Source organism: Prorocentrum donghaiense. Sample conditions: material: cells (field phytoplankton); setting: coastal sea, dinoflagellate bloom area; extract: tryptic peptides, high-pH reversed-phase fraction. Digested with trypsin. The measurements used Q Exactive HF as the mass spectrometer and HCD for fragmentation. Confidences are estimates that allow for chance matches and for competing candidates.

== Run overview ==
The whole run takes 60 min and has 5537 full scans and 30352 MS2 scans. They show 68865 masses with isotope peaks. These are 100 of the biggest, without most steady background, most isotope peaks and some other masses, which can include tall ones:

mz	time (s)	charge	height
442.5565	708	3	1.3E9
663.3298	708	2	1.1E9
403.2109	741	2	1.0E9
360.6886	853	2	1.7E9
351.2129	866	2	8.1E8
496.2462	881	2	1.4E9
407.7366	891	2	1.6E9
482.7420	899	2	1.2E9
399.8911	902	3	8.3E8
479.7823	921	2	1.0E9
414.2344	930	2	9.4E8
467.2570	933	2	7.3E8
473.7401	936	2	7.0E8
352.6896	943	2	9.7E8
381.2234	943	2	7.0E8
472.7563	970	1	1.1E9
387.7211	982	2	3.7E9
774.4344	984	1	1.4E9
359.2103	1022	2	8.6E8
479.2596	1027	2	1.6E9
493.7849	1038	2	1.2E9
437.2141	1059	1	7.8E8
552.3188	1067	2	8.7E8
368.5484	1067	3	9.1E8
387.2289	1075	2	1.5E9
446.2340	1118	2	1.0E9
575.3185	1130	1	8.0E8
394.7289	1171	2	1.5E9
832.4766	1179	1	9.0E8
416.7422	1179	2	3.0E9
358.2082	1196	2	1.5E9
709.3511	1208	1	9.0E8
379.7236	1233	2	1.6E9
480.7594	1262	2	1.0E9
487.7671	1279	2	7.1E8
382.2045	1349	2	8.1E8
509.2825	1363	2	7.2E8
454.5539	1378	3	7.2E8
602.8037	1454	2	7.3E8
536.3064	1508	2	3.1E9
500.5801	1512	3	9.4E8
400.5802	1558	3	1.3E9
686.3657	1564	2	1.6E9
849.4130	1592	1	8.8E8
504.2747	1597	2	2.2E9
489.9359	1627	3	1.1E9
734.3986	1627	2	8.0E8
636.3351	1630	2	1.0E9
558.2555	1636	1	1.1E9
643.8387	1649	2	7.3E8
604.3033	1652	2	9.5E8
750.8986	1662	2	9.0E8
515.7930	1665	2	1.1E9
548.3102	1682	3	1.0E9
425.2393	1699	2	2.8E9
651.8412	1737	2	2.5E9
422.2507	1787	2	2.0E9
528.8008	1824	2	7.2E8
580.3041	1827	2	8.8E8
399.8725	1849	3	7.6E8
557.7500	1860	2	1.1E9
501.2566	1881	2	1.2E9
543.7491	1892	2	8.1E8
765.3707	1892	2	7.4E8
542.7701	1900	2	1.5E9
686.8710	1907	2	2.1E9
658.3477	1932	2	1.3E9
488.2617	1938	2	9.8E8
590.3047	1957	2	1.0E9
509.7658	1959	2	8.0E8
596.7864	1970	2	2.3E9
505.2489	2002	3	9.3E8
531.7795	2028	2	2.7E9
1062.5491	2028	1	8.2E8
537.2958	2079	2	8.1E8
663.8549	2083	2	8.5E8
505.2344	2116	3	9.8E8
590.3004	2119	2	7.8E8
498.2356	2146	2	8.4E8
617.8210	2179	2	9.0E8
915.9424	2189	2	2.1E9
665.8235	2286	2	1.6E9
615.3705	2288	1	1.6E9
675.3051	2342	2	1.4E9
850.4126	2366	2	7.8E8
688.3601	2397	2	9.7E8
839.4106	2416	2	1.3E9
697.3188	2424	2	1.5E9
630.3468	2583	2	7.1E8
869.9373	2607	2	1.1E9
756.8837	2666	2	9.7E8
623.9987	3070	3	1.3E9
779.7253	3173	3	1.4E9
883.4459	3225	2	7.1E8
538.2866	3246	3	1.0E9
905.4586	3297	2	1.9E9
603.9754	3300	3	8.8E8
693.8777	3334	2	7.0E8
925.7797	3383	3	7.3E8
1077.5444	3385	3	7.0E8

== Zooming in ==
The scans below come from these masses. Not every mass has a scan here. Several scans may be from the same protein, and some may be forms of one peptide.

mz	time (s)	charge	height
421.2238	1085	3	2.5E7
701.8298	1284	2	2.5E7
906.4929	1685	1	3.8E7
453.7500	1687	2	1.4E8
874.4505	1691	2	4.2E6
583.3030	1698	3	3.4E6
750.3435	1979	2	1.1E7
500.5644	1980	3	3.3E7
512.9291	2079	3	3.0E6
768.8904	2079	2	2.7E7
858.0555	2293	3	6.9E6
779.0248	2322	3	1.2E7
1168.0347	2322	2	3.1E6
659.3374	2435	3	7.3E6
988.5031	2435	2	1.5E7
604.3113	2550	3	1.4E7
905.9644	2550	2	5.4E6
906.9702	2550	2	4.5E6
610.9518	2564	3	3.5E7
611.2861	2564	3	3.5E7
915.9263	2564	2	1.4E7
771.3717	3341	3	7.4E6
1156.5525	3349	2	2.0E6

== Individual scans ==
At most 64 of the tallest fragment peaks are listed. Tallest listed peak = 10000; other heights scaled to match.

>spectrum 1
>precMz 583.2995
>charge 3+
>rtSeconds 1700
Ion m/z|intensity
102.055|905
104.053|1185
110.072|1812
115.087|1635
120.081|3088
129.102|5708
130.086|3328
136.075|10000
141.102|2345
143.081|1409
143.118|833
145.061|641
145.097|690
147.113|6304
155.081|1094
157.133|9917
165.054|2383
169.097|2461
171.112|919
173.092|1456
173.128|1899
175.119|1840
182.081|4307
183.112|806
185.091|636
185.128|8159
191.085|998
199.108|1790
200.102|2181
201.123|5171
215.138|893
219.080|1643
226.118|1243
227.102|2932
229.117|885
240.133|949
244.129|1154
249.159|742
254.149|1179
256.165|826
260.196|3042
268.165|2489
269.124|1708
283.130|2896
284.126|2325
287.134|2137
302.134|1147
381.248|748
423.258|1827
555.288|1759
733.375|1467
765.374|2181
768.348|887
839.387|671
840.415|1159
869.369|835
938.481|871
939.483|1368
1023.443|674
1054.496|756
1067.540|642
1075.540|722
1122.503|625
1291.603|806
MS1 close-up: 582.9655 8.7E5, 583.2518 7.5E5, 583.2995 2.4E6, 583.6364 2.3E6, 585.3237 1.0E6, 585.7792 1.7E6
Suggested sequence: LAATVTDHDEATVYLK via the M+1 peak
Confidence: almost certain, 99%
Other contenders: none close
Peak annotations: 102.055 (Imm-E), 110.072 (Imm-H), 129.102 (y1-H2O), 130.086 (y1-NH3), 136.075 (Imm-Y), 147.113 (y1), 157.133 (a2), 185.128 (b2), 226.118 (internal AAT-H2O), 244.129 (internal AAT), 256.165 (b3), 260.196 (y2), 284.126 (internal EAT-H2O), 302.134 (internal EAT), 423.258 (y3), 938.481 (y8), 939.483 (y8 M+1), 1075.540 (y9), 1291.603 (y11)

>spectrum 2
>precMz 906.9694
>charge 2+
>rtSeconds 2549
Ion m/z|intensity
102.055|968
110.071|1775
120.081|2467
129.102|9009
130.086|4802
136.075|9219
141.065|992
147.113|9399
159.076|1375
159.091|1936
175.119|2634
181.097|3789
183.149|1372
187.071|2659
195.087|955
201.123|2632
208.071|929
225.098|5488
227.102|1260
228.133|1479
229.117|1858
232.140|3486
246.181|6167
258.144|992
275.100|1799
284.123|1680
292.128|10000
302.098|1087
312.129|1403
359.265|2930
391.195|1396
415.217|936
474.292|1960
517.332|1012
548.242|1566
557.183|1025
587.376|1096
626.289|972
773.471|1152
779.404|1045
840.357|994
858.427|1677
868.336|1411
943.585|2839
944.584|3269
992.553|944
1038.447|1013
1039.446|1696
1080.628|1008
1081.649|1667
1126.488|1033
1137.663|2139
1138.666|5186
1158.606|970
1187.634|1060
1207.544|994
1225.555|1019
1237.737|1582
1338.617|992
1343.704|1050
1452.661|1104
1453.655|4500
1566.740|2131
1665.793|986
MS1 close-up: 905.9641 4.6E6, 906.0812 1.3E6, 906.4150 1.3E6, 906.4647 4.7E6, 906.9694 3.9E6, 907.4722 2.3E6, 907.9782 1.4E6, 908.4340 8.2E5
Suggested sequence: GEDGSEVGHGLSVLDIVK via the M+2 peak
Confidence: almost certain, 99%
Other contenders: none close
Peak annotations: 102.055 (Imm-E), 110.071 (Imm-H), 129.102 (y1-H2O), 130.086 (y1-NH3), 147.113 (y1), 159.076 (a2), 187.071 (b2), 246.181 (y2), 258.144 (internal GLS), 302.098 (b3), 359.265 (y3), 415.217 (internal SVLD), 474.292 (y4), 557.183 (b6-H2O), 587.376 (y5), 773.471 (y7), 868.336 (b9), 943.585 (y9), 944.584 (y9 M+1), 1038.447 (b11), 1039.446 (b11 M+1), 1080.628 (y10), 1137.663 (y11), 1138.666 (y11 M+1), 1452.661 (b15), 1453.655 (b15 M+1)

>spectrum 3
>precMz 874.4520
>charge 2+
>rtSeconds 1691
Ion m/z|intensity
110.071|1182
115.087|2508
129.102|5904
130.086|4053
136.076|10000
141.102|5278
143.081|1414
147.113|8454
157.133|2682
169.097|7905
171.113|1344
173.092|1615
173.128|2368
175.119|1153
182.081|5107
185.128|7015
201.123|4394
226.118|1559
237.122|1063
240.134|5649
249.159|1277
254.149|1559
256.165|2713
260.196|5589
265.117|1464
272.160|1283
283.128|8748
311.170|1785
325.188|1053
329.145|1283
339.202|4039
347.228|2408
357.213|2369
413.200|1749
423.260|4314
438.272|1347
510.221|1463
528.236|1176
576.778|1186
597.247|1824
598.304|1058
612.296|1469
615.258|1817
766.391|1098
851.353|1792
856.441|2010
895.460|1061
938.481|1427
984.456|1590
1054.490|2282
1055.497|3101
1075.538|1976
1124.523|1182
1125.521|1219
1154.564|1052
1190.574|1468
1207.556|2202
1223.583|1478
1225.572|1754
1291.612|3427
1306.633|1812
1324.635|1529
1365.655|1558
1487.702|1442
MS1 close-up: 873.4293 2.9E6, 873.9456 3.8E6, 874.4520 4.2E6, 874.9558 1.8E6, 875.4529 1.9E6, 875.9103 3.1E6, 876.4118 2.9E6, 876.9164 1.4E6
Suggested sequence: LAATVTDHDEATVYLK via the M+1 peak
Confidence: almost certain, 99%
Other contenders: none close
Peak annotations: 110.071 (Imm-H), 115.087 (internal AA-CO), 129.102 (y1-H2O), 130.086 (y1-NH3), 136.076 (Imm-Y), 143.081 (internal AA), 147.113 (y1), 157.133 (a2), 173.092 (internal AT), 173.128 (internal TV-CO), 185.128 (b2), 201.123 (internal TV), 254.149 (internal ATV-H2O), 256.165 (b3), 260.196 (y2), 272.160 (internal ATV), 339.202 (b4-H2O), 357.213 (b4), 423.260 (y3), 438.272 (b5-H2O), 938.481 (y8), 1075.538 (y9), 1124.523 (b11), 1125.521 (b11 M+1), 1190.574 (y10), 1207.556 (b12-H2O), 1225.572 (b12), 1291.612 (y11), 1306.633 (b13-H2O), 1324.635 (b13), 1487.702 (b14)

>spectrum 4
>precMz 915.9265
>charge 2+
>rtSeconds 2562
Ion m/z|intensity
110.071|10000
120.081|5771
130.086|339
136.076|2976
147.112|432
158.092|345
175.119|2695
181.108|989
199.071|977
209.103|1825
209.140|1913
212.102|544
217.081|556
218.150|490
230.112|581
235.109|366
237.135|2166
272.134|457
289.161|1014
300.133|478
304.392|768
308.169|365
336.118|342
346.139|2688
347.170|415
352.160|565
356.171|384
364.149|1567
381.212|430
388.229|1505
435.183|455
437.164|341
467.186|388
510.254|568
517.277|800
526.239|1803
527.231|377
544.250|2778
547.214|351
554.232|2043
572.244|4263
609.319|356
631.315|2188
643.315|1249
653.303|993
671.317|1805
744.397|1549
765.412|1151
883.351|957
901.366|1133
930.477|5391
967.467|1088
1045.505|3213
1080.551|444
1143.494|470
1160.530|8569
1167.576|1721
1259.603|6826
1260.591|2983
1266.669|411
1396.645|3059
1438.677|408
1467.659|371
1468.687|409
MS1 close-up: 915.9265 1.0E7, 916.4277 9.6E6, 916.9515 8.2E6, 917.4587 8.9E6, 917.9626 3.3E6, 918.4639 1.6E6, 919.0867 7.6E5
Suggested sequence: ESFAHVDDWLNEVNR
Confidence: almost certain, 99%
Other contenders: none close
Peak annotations: 110.071 (Imm-H), 120.081 (Imm-F), 158.092 (y1-NH3), 175.119 (y1), 181.108 (internal AH-CO), 199.071 (b2-H2O), 209.103 (internal AH), 209.140 (internal HV-CO), 217.081 (b2), 235.109 (internal SF), 237.135 (internal HV), 272.134 (y2-NH3), 289.161 (y2), 308.169 (internal AHV), 346.139 (b3-H2O), 352.160 (internal HVD), 356.171 (internal FAH), 364.149 (b3), 388.229 (y3), 435.183 (b4), 467.186 (internal HVDD), 517.277 (y4), 544.250 (a5), 554.232 (b5-H2O), 572.244 (b5), 631.315 (y5), 643.315 (a6), 653.303 (b6-H2O), 671.317 (b6), 744.397 (y6), 883.351 (b8-H2O), 901.366 (b8), 930.477 (y7), 1045.505 (y8), 1143.494 (y9-NH3), 1160.530 (y9), 1259.603 (y10), 1396.645 (y11)

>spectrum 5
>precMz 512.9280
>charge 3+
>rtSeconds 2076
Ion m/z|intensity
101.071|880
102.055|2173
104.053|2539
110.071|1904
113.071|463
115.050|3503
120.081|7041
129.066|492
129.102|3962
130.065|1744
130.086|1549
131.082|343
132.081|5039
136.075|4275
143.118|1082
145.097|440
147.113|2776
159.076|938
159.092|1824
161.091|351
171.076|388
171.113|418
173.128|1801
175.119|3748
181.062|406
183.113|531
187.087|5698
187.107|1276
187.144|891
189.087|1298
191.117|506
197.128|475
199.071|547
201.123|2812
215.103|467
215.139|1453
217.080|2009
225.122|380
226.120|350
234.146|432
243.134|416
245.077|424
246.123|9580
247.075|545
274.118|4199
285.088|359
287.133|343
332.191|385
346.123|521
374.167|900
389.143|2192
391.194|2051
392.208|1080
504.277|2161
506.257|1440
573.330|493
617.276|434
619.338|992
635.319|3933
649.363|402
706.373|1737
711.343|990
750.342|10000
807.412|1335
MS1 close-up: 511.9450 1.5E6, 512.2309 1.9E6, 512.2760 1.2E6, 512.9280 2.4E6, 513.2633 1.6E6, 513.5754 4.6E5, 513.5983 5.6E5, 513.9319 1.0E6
Suggested sequence: TGISEELTSLNSSAK
Confidence: highly likely, 90%
Other contenders: none close
Peak annotations: 102.055 (Imm-E), 129.102 (y1-H2O), 130.086 (y1-NH3), 131.082 (a2), 147.113 (y1), 159.076 (b2), 201.123 (y2-NH3), 392.208 (y4), 506.257 (y5), 617.276 (b6), 619.338 (y6), 706.373 (y7), 807.412 (y8)

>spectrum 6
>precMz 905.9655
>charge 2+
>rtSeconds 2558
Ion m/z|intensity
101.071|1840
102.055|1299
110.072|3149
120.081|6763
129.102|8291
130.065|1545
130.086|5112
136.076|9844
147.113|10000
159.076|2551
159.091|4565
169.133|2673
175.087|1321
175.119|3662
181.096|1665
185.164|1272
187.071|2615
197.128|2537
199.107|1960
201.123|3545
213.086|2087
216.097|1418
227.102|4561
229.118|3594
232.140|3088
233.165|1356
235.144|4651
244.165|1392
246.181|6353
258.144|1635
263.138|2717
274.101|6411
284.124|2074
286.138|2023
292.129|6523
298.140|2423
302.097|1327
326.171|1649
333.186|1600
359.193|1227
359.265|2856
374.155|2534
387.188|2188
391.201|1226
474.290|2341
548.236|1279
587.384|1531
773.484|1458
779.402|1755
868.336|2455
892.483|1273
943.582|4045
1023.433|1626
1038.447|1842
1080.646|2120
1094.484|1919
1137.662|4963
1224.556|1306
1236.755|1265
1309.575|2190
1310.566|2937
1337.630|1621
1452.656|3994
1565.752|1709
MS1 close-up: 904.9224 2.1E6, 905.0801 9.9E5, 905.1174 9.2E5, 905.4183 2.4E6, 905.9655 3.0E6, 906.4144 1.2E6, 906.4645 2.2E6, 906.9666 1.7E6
Suggested sequence: GEDGSEVGHGLSVLDIVK
Confidence: almost certain, 99%
Other contenders: none close
Peak annotations: 102.055 (Imm-E), 110.072 (Imm-H), 129.102 (y1-H2O), 130.086 (y1-NH3), 147.113 (y1), 159.076 (a2), 187.071 (b2), 246.181 (y2), 258.144 (internal GLS), 274.101 (a3), 286.138 (internal EVG), 302.097 (b3), 359.265 (y3), 474.290 (y4), 773.484 (y7), 868.336 (b9), 943.582 (y9), 1038.447 (b11), 1080.646 (y10), 1137.662 (y11), 1224.556 (b13), 1337.630 (b14), 1452.656 (b15), 1565.752 (b16)

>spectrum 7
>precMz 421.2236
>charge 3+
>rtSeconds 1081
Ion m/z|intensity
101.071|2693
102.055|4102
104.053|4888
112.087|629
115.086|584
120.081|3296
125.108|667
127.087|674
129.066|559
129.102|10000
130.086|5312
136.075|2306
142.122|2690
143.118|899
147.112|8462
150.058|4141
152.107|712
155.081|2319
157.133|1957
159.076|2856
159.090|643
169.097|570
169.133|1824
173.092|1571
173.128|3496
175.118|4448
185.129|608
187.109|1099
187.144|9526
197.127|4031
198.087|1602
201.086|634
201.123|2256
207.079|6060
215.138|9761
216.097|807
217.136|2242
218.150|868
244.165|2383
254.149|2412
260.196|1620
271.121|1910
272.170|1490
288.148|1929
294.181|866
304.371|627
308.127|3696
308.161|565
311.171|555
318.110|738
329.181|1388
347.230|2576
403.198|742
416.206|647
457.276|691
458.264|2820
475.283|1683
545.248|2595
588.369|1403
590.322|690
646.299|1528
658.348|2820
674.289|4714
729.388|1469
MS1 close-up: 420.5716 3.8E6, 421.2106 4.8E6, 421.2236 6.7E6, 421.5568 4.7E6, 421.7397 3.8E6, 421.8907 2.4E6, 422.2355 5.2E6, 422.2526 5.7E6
Suggested sequence: MRQEEIQSLK
Confidence: almost certain, 99%
Other contenders: none close
Peak annotations: 101.071 (Imm-Q), 102.055 (Imm-E), 104.053 (Imm-M), 112.087 (Imm-R-NH3), 129.102 (y1-H2O), 130.086 (y1-NH3), 147.112 (y1), 260.196 (y2), 271.121 (b2-NH3), 288.148 (b2), 311.171 (internal IQS-H2O), 329.181 (internal IQS), 347.230 (y3), 416.206 (b3), 457.276 (y4-H2O), 458.264 (y4-NH3), 475.283 (y4), 545.248 (b4), 588.369 (y5), 646.299 (a5), 674.289 (b5)

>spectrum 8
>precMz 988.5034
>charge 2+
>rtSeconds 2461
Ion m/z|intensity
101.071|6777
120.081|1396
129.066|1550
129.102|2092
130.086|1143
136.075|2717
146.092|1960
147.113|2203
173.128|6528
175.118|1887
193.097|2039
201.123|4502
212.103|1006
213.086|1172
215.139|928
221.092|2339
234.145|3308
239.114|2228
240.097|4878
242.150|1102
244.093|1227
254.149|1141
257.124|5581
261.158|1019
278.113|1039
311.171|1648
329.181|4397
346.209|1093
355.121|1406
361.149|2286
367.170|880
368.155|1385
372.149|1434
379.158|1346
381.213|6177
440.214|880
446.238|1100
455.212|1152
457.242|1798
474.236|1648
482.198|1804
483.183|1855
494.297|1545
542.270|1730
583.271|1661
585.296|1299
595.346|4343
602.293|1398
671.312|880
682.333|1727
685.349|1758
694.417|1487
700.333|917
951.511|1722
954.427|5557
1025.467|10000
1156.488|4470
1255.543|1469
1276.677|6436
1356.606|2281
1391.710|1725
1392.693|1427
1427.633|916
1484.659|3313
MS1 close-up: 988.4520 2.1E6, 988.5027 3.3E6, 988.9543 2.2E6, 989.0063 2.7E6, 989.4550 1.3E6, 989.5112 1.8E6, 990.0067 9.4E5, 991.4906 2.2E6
Suggested sequence: SLQQQDPDIEQVTIFSK
Confidence: almost certain, 99%
Other contenders: none close
Peak annotations: 101.071 (Imm-Q), 120.081 (Imm-F), 129.102 (y1-H2O), 130.086 (y1-NH3), 147.113 (y1), 173.128 (a2), 201.123 (b2), 234.145 (y2), 311.171 (b3-H2O), 329.181 (b3), 372.149 (internal QQD), 381.213 (y3), 440.214 (b4-NH3), 455.212 (internal PDIE), 457.242 (b4), 494.297 (y4), 583.271 (internal PDIEQ), 585.296 (b5), 595.346 (y5), 694.417 (y6), 700.333 (b6), 951.511 (y8), 1276.677 (y11), 1391.710 (y12)

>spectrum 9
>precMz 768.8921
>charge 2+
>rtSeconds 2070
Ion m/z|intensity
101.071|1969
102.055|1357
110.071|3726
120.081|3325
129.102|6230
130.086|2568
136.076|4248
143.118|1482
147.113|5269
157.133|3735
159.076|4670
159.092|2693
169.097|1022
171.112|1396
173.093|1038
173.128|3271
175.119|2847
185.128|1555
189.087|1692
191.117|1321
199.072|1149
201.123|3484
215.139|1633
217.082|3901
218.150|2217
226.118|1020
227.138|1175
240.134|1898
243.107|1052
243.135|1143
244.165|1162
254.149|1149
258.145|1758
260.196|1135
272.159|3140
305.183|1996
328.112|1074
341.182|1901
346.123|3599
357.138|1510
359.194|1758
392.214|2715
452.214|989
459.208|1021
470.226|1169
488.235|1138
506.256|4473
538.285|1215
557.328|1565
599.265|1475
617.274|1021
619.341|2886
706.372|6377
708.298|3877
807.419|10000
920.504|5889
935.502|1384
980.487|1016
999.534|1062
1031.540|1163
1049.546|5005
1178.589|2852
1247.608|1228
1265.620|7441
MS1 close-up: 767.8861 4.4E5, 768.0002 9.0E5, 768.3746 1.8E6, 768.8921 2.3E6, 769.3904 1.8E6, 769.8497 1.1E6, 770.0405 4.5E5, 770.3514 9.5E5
The same neutral mass as scan 5, in a different charge state and at about the same time. Recurring here: that scan's b2, b6, y1, y4, y5, y6, y7 and y8.
Suggested sequence: TGISEELTSLNSSAK
Confidence: almost certain, 99%
Other contenders: none close
Peak annotations: 102.055 (Imm-E), 129.102 (y1-H2O), 130.086 (y1-NH3), 143.118 (internal GI-CO), 147.113 (y1), 159.076 (b2), 171.112 (internal GI), 189.087 (internal TS), 199.072 (internal SE-H2O), 201.123 (y2-NH3), 215.139 (internal LT), 217.082 (internal SE), 218.150 (y2), 240.134 (internal GIS-H2O), 243.135 (internal EL), 244.165 (a3), 254.149 (b3-H2O), 258.145 (internal GIS), 272.159 (b3), 305.183 (y3), 328.112 (internal SEE-H2O), 341.182 (b4-H2O), 346.123 (internal SEE), 359.194 (b4), 392.214 (y4), 459.208 (internal ISEE), 470.226 (b5-H2O), 488.235 (b5), 506.256 (y5), 599.265 (b6-H2O), 617.274 (b6), 619.341 (y6), 706.372 (y7), 807.419 (y8), 920.504 (y9), 1049.546 (y10), 1178.589 (y11), 1247.608 (y12-H2O), 1265.620 (y12)

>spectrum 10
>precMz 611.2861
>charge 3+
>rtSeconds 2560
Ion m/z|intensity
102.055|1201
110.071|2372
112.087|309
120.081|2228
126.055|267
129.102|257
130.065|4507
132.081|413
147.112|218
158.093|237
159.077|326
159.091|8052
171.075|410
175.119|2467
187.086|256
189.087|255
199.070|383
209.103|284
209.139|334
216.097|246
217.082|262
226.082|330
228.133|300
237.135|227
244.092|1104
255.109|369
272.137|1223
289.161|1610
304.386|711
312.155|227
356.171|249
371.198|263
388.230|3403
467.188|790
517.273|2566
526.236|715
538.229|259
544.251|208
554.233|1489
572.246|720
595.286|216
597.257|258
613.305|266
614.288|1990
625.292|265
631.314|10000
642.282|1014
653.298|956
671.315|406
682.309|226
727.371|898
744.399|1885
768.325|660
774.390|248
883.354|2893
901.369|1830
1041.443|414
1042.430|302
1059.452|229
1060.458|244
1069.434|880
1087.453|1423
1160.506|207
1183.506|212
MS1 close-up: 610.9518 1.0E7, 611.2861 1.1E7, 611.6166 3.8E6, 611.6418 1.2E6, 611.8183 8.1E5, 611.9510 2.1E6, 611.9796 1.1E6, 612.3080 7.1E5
Suggested sequence: ESFAHVDDWLNEVNR via the M+1 peak
Confidence: almost certain, 99%
Other contenders: none close
Peak annotations: 102.055 (a1), 110.071 (Imm-H), 112.087 (Imm-R-NH3), 120.081 (Imm-F), 158.093 (y1-NH3), 159.091 (Imm-W), 175.119 (y1), 189.087 (a2), 199.070 (b2-H2O), 209.103 (internal AH), 209.139 (internal HV-CO), 216.097 (internal NE-CO), 217.082 (b2), 226.082 (internal NE-H2O), 228.133 (internal LN), 237.135 (internal HV), 244.092 (internal NE), 272.137 (y2-NH3), 289.161 (y2), 356.171 (internal FAH), 388.230 (y3), 467.188 (internal HVDD), 517.273 (y4), 544.251 (a5), 554.233 (b5-H2O), 572.246 (b5), 613.305 (y5-H2O), 614.288 (y5-NH3), 631.314 (y5), 653.298 (b6-H2O), 671.315 (b6), 727.371 (y6-NH3), 744.399 (y6), 768.325 (b7-H2O), 883.354 (b8-H2O), 901.369 (b8), 1059.452 (a9), 1060.458 (a9 M+1), 1069.434 (b9-H2O), 1087.453 (b9)

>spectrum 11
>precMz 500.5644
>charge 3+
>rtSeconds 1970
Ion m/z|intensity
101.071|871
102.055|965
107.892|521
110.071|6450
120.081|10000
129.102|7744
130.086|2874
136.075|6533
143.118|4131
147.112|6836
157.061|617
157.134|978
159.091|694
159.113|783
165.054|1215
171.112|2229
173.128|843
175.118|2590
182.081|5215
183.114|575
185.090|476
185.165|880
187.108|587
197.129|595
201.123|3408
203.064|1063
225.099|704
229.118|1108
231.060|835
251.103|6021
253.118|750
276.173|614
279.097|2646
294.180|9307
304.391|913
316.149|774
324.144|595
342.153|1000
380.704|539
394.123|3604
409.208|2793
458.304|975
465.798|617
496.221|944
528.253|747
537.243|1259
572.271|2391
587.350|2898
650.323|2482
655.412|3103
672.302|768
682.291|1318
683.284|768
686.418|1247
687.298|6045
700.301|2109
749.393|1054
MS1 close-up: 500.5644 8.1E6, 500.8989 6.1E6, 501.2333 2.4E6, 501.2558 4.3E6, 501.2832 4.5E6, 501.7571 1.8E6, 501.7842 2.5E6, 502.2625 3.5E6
Suggested sequence: FGHSVDGIDYDFK
Confidence: almost certain, 99%
Other contenders: none close
Peak annotations: 110.071 (Imm-H), 120.081 (Imm-F), 129.102 (y1-H2O), 130.086 (y1-NH3), 136.075 (Imm-Y), 143.118 (internal GI-CO), 147.112 (y1), 159.113 (internal SV-CO), 171.112 (internal GI), 187.108 (internal SV), 201.123 (internal ID-CO), 225.099 (internal HS), 229.118 (internal ID), 251.103 (internal DY-CO), 279.097 (internal DY), 294.180 (y2), 324.144 (b3-H2O), 342.153 (b3), 394.123 (internal DYD), 409.208 (y3), 528.253 (b5), 537.243 (b10-H2O 2+), 572.271 (y4), 682.291 (b7-H2O), 687.298 (y5), 700.301 (b7)

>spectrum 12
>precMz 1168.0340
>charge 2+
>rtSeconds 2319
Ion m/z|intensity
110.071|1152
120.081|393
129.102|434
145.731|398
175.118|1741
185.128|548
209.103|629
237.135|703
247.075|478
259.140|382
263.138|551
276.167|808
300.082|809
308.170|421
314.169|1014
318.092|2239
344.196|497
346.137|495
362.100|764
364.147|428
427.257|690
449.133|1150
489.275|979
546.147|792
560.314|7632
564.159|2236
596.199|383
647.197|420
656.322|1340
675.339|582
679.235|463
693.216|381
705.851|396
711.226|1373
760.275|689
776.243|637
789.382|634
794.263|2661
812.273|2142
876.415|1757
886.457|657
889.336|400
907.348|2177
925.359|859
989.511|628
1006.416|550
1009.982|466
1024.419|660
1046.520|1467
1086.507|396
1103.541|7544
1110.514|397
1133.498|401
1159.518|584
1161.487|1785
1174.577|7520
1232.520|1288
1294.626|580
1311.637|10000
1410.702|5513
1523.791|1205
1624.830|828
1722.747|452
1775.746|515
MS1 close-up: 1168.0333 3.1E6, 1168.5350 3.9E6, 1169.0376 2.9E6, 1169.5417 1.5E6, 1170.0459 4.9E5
Suggested sequence: DSDMDFTIVHAGGLSNDAGGVTR
Confidence: almost certain, 99%
Other contenders: none close
Peak annotations: 110.071 (Imm-H), 120.081 (Imm-F), 175.118 (y1), 209.103 (internal HA), 237.135 (internal VH), 247.075 (internal DM), 259.140 (y2-NH3), 276.167 (y2), 300.082 (b3-H2O), 308.170 (internal VHA), 318.092 (b3), 346.137 (internal DFT-H2O), 362.100 (internal DMD), 364.147 (internal DFT), 449.133 (b4), 489.275 (y5), 546.147 (b5-H2O), 560.314 (y6), 564.159 (b5), 656.322 (y14 2+), 675.339 (y7), 693.216 (b6-H2O), 705.851 (y15 2+), 711.226 (b6), 789.382 (y8), 794.263 (b7-H2O), 812.273 (b7), 876.415 (y9), 886.457 (y18 2+), 907.348 (b8-H2O), 925.359 (b8), 1006.416 (b9-H2O), 1024.419 (b9), 1046.520 (y11), 1086.507 (y12-NH3), 1103.541 (y12), 1110.514 (y22 2+), 1159.518 (parent-NH3 2+), 1161.487 (b10), 1174.577 (y13), 1232.520 (b11), 1311.637 (y14), 1410.702 (y15), 1523.791 (y16), 1624.830 (y17), 1775.746 (b17)

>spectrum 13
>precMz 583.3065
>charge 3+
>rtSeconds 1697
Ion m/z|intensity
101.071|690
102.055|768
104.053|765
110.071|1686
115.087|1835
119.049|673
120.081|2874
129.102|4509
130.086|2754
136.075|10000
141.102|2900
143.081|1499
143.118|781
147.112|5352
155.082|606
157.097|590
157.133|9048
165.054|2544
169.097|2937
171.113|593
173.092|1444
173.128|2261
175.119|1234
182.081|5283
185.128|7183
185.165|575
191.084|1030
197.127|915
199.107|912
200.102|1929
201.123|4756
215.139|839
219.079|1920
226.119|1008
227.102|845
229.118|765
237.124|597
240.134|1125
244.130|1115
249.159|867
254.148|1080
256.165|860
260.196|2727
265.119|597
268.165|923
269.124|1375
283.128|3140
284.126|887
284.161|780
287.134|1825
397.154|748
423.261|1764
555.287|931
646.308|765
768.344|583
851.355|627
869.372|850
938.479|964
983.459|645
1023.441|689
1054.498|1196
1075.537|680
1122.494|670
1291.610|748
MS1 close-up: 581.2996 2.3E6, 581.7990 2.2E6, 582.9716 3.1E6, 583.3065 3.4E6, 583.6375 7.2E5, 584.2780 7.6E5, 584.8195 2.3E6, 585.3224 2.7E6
Suggested sequence: LAATVTDHDEATVYLK via the M+1 peak
Confidence: almost certain, 99%
Other contenders: none close
Peak annotations: 102.055 (Imm-E), 110.071 (Imm-H), 129.102 (y1-H2O), 130.086 (y1-NH3), 136.075 (Imm-Y), 147.112 (y1), 157.133 (a2), 185.128 (b2), 226.119 (internal AAT-H2O), 244.130 (internal AAT), 256.165 (b3), 260.196 (y2), 423.261 (y3), 646.308 (y11 2+), 938.479 (y8), 1075.537 (y9), 1291.610 (y11)

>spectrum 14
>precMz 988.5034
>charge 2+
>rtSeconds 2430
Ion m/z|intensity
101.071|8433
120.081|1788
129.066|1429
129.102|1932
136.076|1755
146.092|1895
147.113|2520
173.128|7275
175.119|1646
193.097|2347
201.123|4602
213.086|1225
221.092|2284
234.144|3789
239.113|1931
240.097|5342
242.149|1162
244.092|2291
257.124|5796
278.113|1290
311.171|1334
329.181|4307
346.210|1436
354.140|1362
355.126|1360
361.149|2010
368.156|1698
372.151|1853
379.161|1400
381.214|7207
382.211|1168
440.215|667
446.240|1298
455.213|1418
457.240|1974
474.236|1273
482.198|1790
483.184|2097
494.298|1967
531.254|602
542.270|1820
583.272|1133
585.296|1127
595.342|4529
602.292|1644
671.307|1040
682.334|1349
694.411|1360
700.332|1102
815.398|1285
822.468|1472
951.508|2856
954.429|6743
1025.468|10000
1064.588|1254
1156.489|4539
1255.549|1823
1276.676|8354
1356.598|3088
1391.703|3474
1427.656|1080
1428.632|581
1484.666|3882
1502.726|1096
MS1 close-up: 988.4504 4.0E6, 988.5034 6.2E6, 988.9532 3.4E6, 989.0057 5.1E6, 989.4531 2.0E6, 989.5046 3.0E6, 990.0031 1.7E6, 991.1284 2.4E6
Same precursor as scan 8. Shared peaks include scan 8's y2, y3, y4, y5, y6, y8, y11 and y12.
Suggested sequence: SLQQQDPDIEQVTIFSK
Confidence: almost certain, 99%
Other contenders: none close
Peak annotations: 101.071 (Imm-Q), 120.081 (Imm-F), 129.102 (y1-H2O), 147.113 (y1), 173.128 (a2), 201.123 (b2), 234.144 (y2), 311.171 (b3-H2O), 329.181 (b3), 372.151 (internal QQD), 381.214 (y3), 440.215 (b4-NH3), 455.213 (internal PDIE), 457.240 (b4), 494.298 (y4), 583.272 (internal PDIEQ), 585.296 (b5), 595.342 (y5), 694.411 (y6), 700.332 (b6), 815.398 (y14-H2O 2+), 822.468 (y7), 951.508 (y8), 1064.588 (y9), 1276.676 (y11), 1391.703 (y12), 1502.726 (y13-NH3)

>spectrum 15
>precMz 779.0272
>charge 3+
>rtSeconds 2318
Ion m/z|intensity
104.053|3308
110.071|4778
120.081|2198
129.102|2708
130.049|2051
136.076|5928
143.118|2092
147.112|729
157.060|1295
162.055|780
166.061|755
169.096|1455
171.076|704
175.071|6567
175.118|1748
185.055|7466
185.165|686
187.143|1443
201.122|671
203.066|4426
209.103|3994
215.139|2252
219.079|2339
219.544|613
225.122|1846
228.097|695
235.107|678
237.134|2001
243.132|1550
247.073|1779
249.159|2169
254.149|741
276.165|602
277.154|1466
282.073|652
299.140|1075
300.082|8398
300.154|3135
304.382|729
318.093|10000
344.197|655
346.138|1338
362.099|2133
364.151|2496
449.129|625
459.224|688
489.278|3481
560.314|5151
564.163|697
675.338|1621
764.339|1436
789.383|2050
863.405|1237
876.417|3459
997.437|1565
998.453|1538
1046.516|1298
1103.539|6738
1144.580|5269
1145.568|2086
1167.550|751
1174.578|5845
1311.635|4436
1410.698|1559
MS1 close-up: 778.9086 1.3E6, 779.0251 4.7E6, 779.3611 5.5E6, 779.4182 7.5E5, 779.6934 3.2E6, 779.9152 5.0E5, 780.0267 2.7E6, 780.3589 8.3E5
The same neutral mass as scan 12, at another charge and at about the same time. Shared peaks include that scan's y7, y8, y9, y11, y12, y13, y14 and y15.
Suggested sequence: DSDMDFTIVHAGGLSNDAGGVTR
Confidence: almost certain, 99%
Other contenders: none close
Peak annotations: 104.053 (Imm-M), 110.071 (Imm-H), 120.081 (Imm-F), 175.071 (a2), 175.118 (y1), 185.055 (b2-H2O), 187.143 (internal TI-CO), 201.122 (internal LS), 203.066 (b2), 209.103 (internal HA), 215.139 (internal TI), 219.079 (internal DM-CO), 237.134 (internal VH), 247.073 (internal DM), 276.165 (y2), 300.082 (b3-H2O), 318.093 (b3), 346.138 (internal DFT-H2O), 362.099 (internal DMD), 364.151 (internal DFT), 449.129 (b4), 489.278 (y5), 560.314 (y6), 564.163 (b5), 675.338 (y7), 789.383 (y8), 876.417 (y9), 1046.516 (y11), 1103.539 (y12), 1174.578 (y13), 1311.635 (y14), 1410.698 (y15)

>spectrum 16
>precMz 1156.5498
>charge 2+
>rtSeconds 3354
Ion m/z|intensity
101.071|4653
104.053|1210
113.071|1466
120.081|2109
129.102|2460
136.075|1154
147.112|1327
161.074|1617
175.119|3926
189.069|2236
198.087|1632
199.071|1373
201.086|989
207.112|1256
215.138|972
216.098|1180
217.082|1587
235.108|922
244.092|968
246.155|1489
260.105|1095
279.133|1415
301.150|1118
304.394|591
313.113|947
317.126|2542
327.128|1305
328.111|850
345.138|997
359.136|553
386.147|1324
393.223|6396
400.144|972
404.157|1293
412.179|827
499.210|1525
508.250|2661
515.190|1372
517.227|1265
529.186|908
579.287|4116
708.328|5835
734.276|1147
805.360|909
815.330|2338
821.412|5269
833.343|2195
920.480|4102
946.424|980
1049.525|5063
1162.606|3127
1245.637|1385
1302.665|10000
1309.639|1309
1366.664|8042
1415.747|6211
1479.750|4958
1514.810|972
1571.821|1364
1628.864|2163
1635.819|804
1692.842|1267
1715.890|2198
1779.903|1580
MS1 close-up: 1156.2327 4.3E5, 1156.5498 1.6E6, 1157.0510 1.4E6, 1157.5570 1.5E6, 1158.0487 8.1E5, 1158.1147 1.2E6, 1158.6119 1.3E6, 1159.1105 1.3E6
Suggested sequence: GMQSESGGVIGM(ox)IEVIEADFAR
Confidence: almost certain, 99%
Other contenders: none close
Peak annotations: 101.071 (Imm-Q), 104.053 (Imm-M), 120.081 (Imm-F), 161.074 (a2), 175.119 (y1), 189.069 (b2), 198.087 (internal QS-H2O), 199.071 (internal SE-H2O), 201.086 (internal EA), 216.098 (internal QS), 217.082 (internal SE), 246.155 (y2), 260.105 (internal MQ), 301.150 (internal SGGV), 317.126 (b3), 327.128 (internal QSE-H2O), 345.138 (internal QSE), 386.147 (b4-H2O), 393.223 (y3), 404.157 (b4), 508.250 (y4), 515.190 (b5-H2O), 579.287 (y5), 708.328 (y6), 734.276 (b8), 815.330 (b9-H2O), 821.412 (y7), 833.343 (b9), 920.480 (y8), 946.424 (b10), 1049.525 (y9), 1162.606 (y10), 1245.637 (y11-CH4SO), 1302.665 (y12-CH4SO), 1309.639 (y11), 1366.664 (y12), 1415.747 (y13-CH4SO), 1479.750 (y13), 1514.810 (y14-CH4SO), 1628.864 (y16-CH4SO), 1635.819 (y15), 1692.842 (y16), 1715.890 (y17-CH4SO), 1779.903 (y17)

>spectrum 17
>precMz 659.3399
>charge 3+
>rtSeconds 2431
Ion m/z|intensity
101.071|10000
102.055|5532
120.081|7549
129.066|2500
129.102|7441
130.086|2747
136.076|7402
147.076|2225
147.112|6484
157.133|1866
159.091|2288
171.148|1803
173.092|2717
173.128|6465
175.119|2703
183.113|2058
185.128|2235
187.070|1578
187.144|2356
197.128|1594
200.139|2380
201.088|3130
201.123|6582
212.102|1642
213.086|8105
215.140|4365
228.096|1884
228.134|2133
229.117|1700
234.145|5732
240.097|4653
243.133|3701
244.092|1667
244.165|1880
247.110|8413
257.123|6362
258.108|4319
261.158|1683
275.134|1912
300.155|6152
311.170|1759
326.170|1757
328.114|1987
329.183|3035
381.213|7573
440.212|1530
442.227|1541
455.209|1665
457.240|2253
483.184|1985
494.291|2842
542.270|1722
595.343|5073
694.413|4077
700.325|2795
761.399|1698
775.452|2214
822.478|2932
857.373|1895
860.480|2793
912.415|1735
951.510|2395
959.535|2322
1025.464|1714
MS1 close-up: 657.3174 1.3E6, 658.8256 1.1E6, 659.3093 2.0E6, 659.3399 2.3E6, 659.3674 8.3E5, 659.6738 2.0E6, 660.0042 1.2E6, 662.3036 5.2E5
The same neutral mass as scan 8, in a different charge state and at about the same time. Recurring here: that scan's b6, y1, y2, y3, y4, y5, y6 and y8.
Suggested sequence: SLQQQDPDIEQVTIFSK
Confidence: almost certain, 99%
Other contenders: none close
Peak annotations: 101.071 (Imm-Q), 102.055 (Imm-E), 120.081 (Imm-F), 129.102 (y1-H2O), 130.086 (y1-NH3), 147.112 (y1), 173.128 (a2), 183.113 (b2-H2O), 201.123 (b2), 234.145 (y2), 311.170 (b3-H2O), 326.170 (internal PDI), 328.114 (internal DPD), 329.183 (b3), 381.213 (y3), 440.212 (b4-NH3), 455.209 (internal PDIE), 457.240 (b4), 494.291 (y4), 595.343 (y5), 694.413 (y6), 700.325 (b6), 822.478 (y7), 951.510 (y8)

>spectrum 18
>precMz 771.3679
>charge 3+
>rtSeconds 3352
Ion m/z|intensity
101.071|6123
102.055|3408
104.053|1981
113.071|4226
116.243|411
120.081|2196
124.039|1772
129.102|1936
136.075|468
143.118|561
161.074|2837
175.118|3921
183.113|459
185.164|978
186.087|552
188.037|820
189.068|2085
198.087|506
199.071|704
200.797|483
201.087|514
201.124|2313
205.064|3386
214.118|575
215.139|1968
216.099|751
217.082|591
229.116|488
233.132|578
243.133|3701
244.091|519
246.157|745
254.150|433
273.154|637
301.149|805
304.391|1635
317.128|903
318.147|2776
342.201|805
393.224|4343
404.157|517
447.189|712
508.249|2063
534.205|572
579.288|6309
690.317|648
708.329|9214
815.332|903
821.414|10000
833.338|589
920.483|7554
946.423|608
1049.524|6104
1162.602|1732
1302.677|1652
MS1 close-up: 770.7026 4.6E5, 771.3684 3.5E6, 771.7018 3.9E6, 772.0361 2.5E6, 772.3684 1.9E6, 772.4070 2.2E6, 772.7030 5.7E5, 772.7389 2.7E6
The same neutral mass as scan 16, at another charge and at about the same time. The peaks in common include scan 16's y3, y4, y5, y6, y7, y8, y9 and y10.
Suggested sequence: GMQSESGGVIGM(ox)IEVIEADFAR
Confidence: almost certain, 99%
Other contenders: none close
Peak annotations: 101.071 (Imm-Q), 102.055 (Imm-E), 104.053 (Imm-M), 120.081 (Imm-F), 161.074 (a2), 175.118 (y1), 189.068 (b2), 198.087 (internal QS-H2O), 199.071 (internal SE-H2O), 201.087 (internal EA), 201.124 (internal EV-CO), 205.064 (internal GM(ox)), 214.118 (internal GGV), 215.139 (internal IE-CO), 216.099 (internal QS), 217.082 (internal SE), 229.116 (internal EV), 243.133 (internal IE), 246.157 (y2), 301.149 (internal SGGV), 317.128 (b3), 318.147 (internal IGM(ox)), 342.201 (internal IEV), 393.224 (y3), 404.157 (b4), 447.189 (internal GM(ox)IE), 508.249 (y4), 579.288 (y5), 690.317 (y6-H2O), 708.329 (y6), 815.332 (b9-H2O), 821.414 (y7), 833.338 (b9), 920.483 (y8), 946.423 (b10), 1049.524 (y9), 1162.602 (y10)

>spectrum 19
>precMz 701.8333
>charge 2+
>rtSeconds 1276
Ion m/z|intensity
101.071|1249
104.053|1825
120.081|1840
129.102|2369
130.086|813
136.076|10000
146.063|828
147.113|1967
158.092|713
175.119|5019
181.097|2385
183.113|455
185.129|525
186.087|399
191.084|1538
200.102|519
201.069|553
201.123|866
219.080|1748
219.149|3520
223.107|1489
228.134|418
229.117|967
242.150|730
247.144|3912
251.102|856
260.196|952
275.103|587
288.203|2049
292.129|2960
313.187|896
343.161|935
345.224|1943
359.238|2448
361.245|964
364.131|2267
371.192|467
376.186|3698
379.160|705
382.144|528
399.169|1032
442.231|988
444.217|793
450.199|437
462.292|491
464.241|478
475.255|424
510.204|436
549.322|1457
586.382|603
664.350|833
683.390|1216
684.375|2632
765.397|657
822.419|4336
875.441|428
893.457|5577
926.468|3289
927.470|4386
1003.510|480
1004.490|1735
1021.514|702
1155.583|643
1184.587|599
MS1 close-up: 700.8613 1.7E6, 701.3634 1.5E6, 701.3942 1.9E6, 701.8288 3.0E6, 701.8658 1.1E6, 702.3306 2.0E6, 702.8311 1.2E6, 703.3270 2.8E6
Suggested sequence: unassigned

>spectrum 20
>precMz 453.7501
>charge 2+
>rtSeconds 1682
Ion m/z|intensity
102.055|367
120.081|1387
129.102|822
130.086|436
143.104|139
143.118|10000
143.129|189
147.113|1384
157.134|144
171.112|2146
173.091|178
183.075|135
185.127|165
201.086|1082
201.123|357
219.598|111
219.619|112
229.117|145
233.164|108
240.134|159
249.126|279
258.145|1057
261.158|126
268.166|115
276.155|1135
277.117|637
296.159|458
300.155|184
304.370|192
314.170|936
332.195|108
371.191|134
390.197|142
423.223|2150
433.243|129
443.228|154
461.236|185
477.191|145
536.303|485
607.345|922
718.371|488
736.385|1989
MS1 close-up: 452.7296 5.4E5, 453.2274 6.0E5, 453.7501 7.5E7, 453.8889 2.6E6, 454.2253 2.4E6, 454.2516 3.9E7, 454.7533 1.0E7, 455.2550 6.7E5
Suggested sequence: AVEAIFEK
Confidence: almost certain, 99%
Other contenders: none close
Peak annotations: 102.055 (Imm-E), 120.081 (Imm-F), 129.102 (y1-H2O), 130.086 (y1-NH3), 143.118 (a2), 147.113 (y1), 157.134 (internal AI-CO), 171.112 (b2), 173.091 (internal EA-CO), 183.075 (internal EA-H2O), 185.127 (internal AI), 201.086 (internal EA), 201.123 (internal VE-CO), 229.117 (internal VE), 233.164 (internal IF-CO), 258.145 (y2-H2O), 261.158 (internal IF), 276.155 (y2), 277.117 (internal FE), 296.159 (internal EAI-H2O), 300.155 (b3), 314.170 (internal EAI), 332.195 (internal AIF), 371.191 (b4), 423.223 (y3), 461.236 (internal EAIF), 536.303 (y4), 607.345 (y5), 718.371 (y6-H2O), 736.385 (y6)

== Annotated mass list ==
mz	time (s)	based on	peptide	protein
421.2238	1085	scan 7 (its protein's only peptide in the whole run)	MRQEEIQSLK	Uncharacterized protein (A0ABN9S9X4) (rests on one peptide)
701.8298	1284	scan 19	unknown	-
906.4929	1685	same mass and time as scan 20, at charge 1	AVEAIFEK	GDP-L-fucose synthase (A0ABN9Y4F7)
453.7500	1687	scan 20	AVEAIFEK	GDP-L-fucose synthase (A0ABN9Y4F7)
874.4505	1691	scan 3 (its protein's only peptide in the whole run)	LAATVTDHDEATVYLK via the M+1 peak	RRM domain-containing protein (A0ABN9TAY4) (rests on one peptide)
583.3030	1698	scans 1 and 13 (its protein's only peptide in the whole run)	LAATVTDHDEATVYLK via the M+1 peak	RRM domain-containing protein (A0ABN9TAY4) (rests on one peptide)
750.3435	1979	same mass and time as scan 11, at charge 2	FGHSVDGIDYDFK	Uncharacterized protein (A0ABN9TNN8)
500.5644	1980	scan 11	FGHSVDGIDYDFK	Uncharacterized protein (A0ABN9TNN8)
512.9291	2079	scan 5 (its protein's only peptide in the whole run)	TGISEELTSLNSSAK	Uncharacterized protein (A0ABN9X311) (rests on one peptide)
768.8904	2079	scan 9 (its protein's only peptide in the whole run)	TGISEELTSLNSSAK	Uncharacterized protein (A0ABN9X311) (rests on one peptide)
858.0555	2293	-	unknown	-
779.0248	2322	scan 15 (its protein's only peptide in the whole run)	DSDMDFTIVHAGGLSNDAGGVTR	NAD(P)-binding domain-containing protein (A0ABN9SLG3) (rests on one peptide)
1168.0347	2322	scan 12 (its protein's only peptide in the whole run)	DSDMDFTIVHAGGLSNDAGGVTR	NAD(P)-binding domain-containing protein (A0ABN9SLG3) (rests on one peptide)
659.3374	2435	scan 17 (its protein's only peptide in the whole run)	SLQQQDPDIEQVTIFSK	Transmembrane 9 superfamily member (A0ABN9XLF5) (rests on one peptide)
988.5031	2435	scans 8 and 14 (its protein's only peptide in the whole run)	SLQQQDPDIEQVTIFSK	Transmembrane 9 superfamily member (A0ABN9XLF5) (rests on one peptide)
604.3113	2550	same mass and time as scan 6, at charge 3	GEDGSEVGHGLSVLDIVK	VWFA domain-containing protein (A0ABN9XQE3)
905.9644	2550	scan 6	GEDGSEVGHGLSVLDIVK	VWFA domain-containing protein (A0ABN9XQE3)
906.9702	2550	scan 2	GEDGSEVGHGLSVLDIVK via the M+2 peak	VWFA domain-containing protein (A0ABN9XQE3)
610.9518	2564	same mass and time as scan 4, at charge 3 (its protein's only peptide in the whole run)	ESFAHVDDWLNEVNR	Ras-related protein Rab-1A (A0ABN9R7T8) (rests on one peptide)
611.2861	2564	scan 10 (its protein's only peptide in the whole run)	ESFAHVDDWLNEVNR via the M+1 peak	Ras-related protein Rab-1A (A0ABN9R7T8) (rests on one peptide)
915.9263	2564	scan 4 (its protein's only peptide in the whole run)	ESFAHVDDWLNEVNR	Ras-related protein Rab-1A (A0ABN9R7T8) (rests on one peptide)
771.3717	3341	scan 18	GMQSESGGVIGM(ox)IEVIEADFAR	a variant or close relative of Uncharacterized protein (A0ABN9PKI8)
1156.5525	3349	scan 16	GMQSESGGVIGM(ox)IEVIEADFAR	a variant or close relative of Uncharacterized protein (A0ABN9PKI8)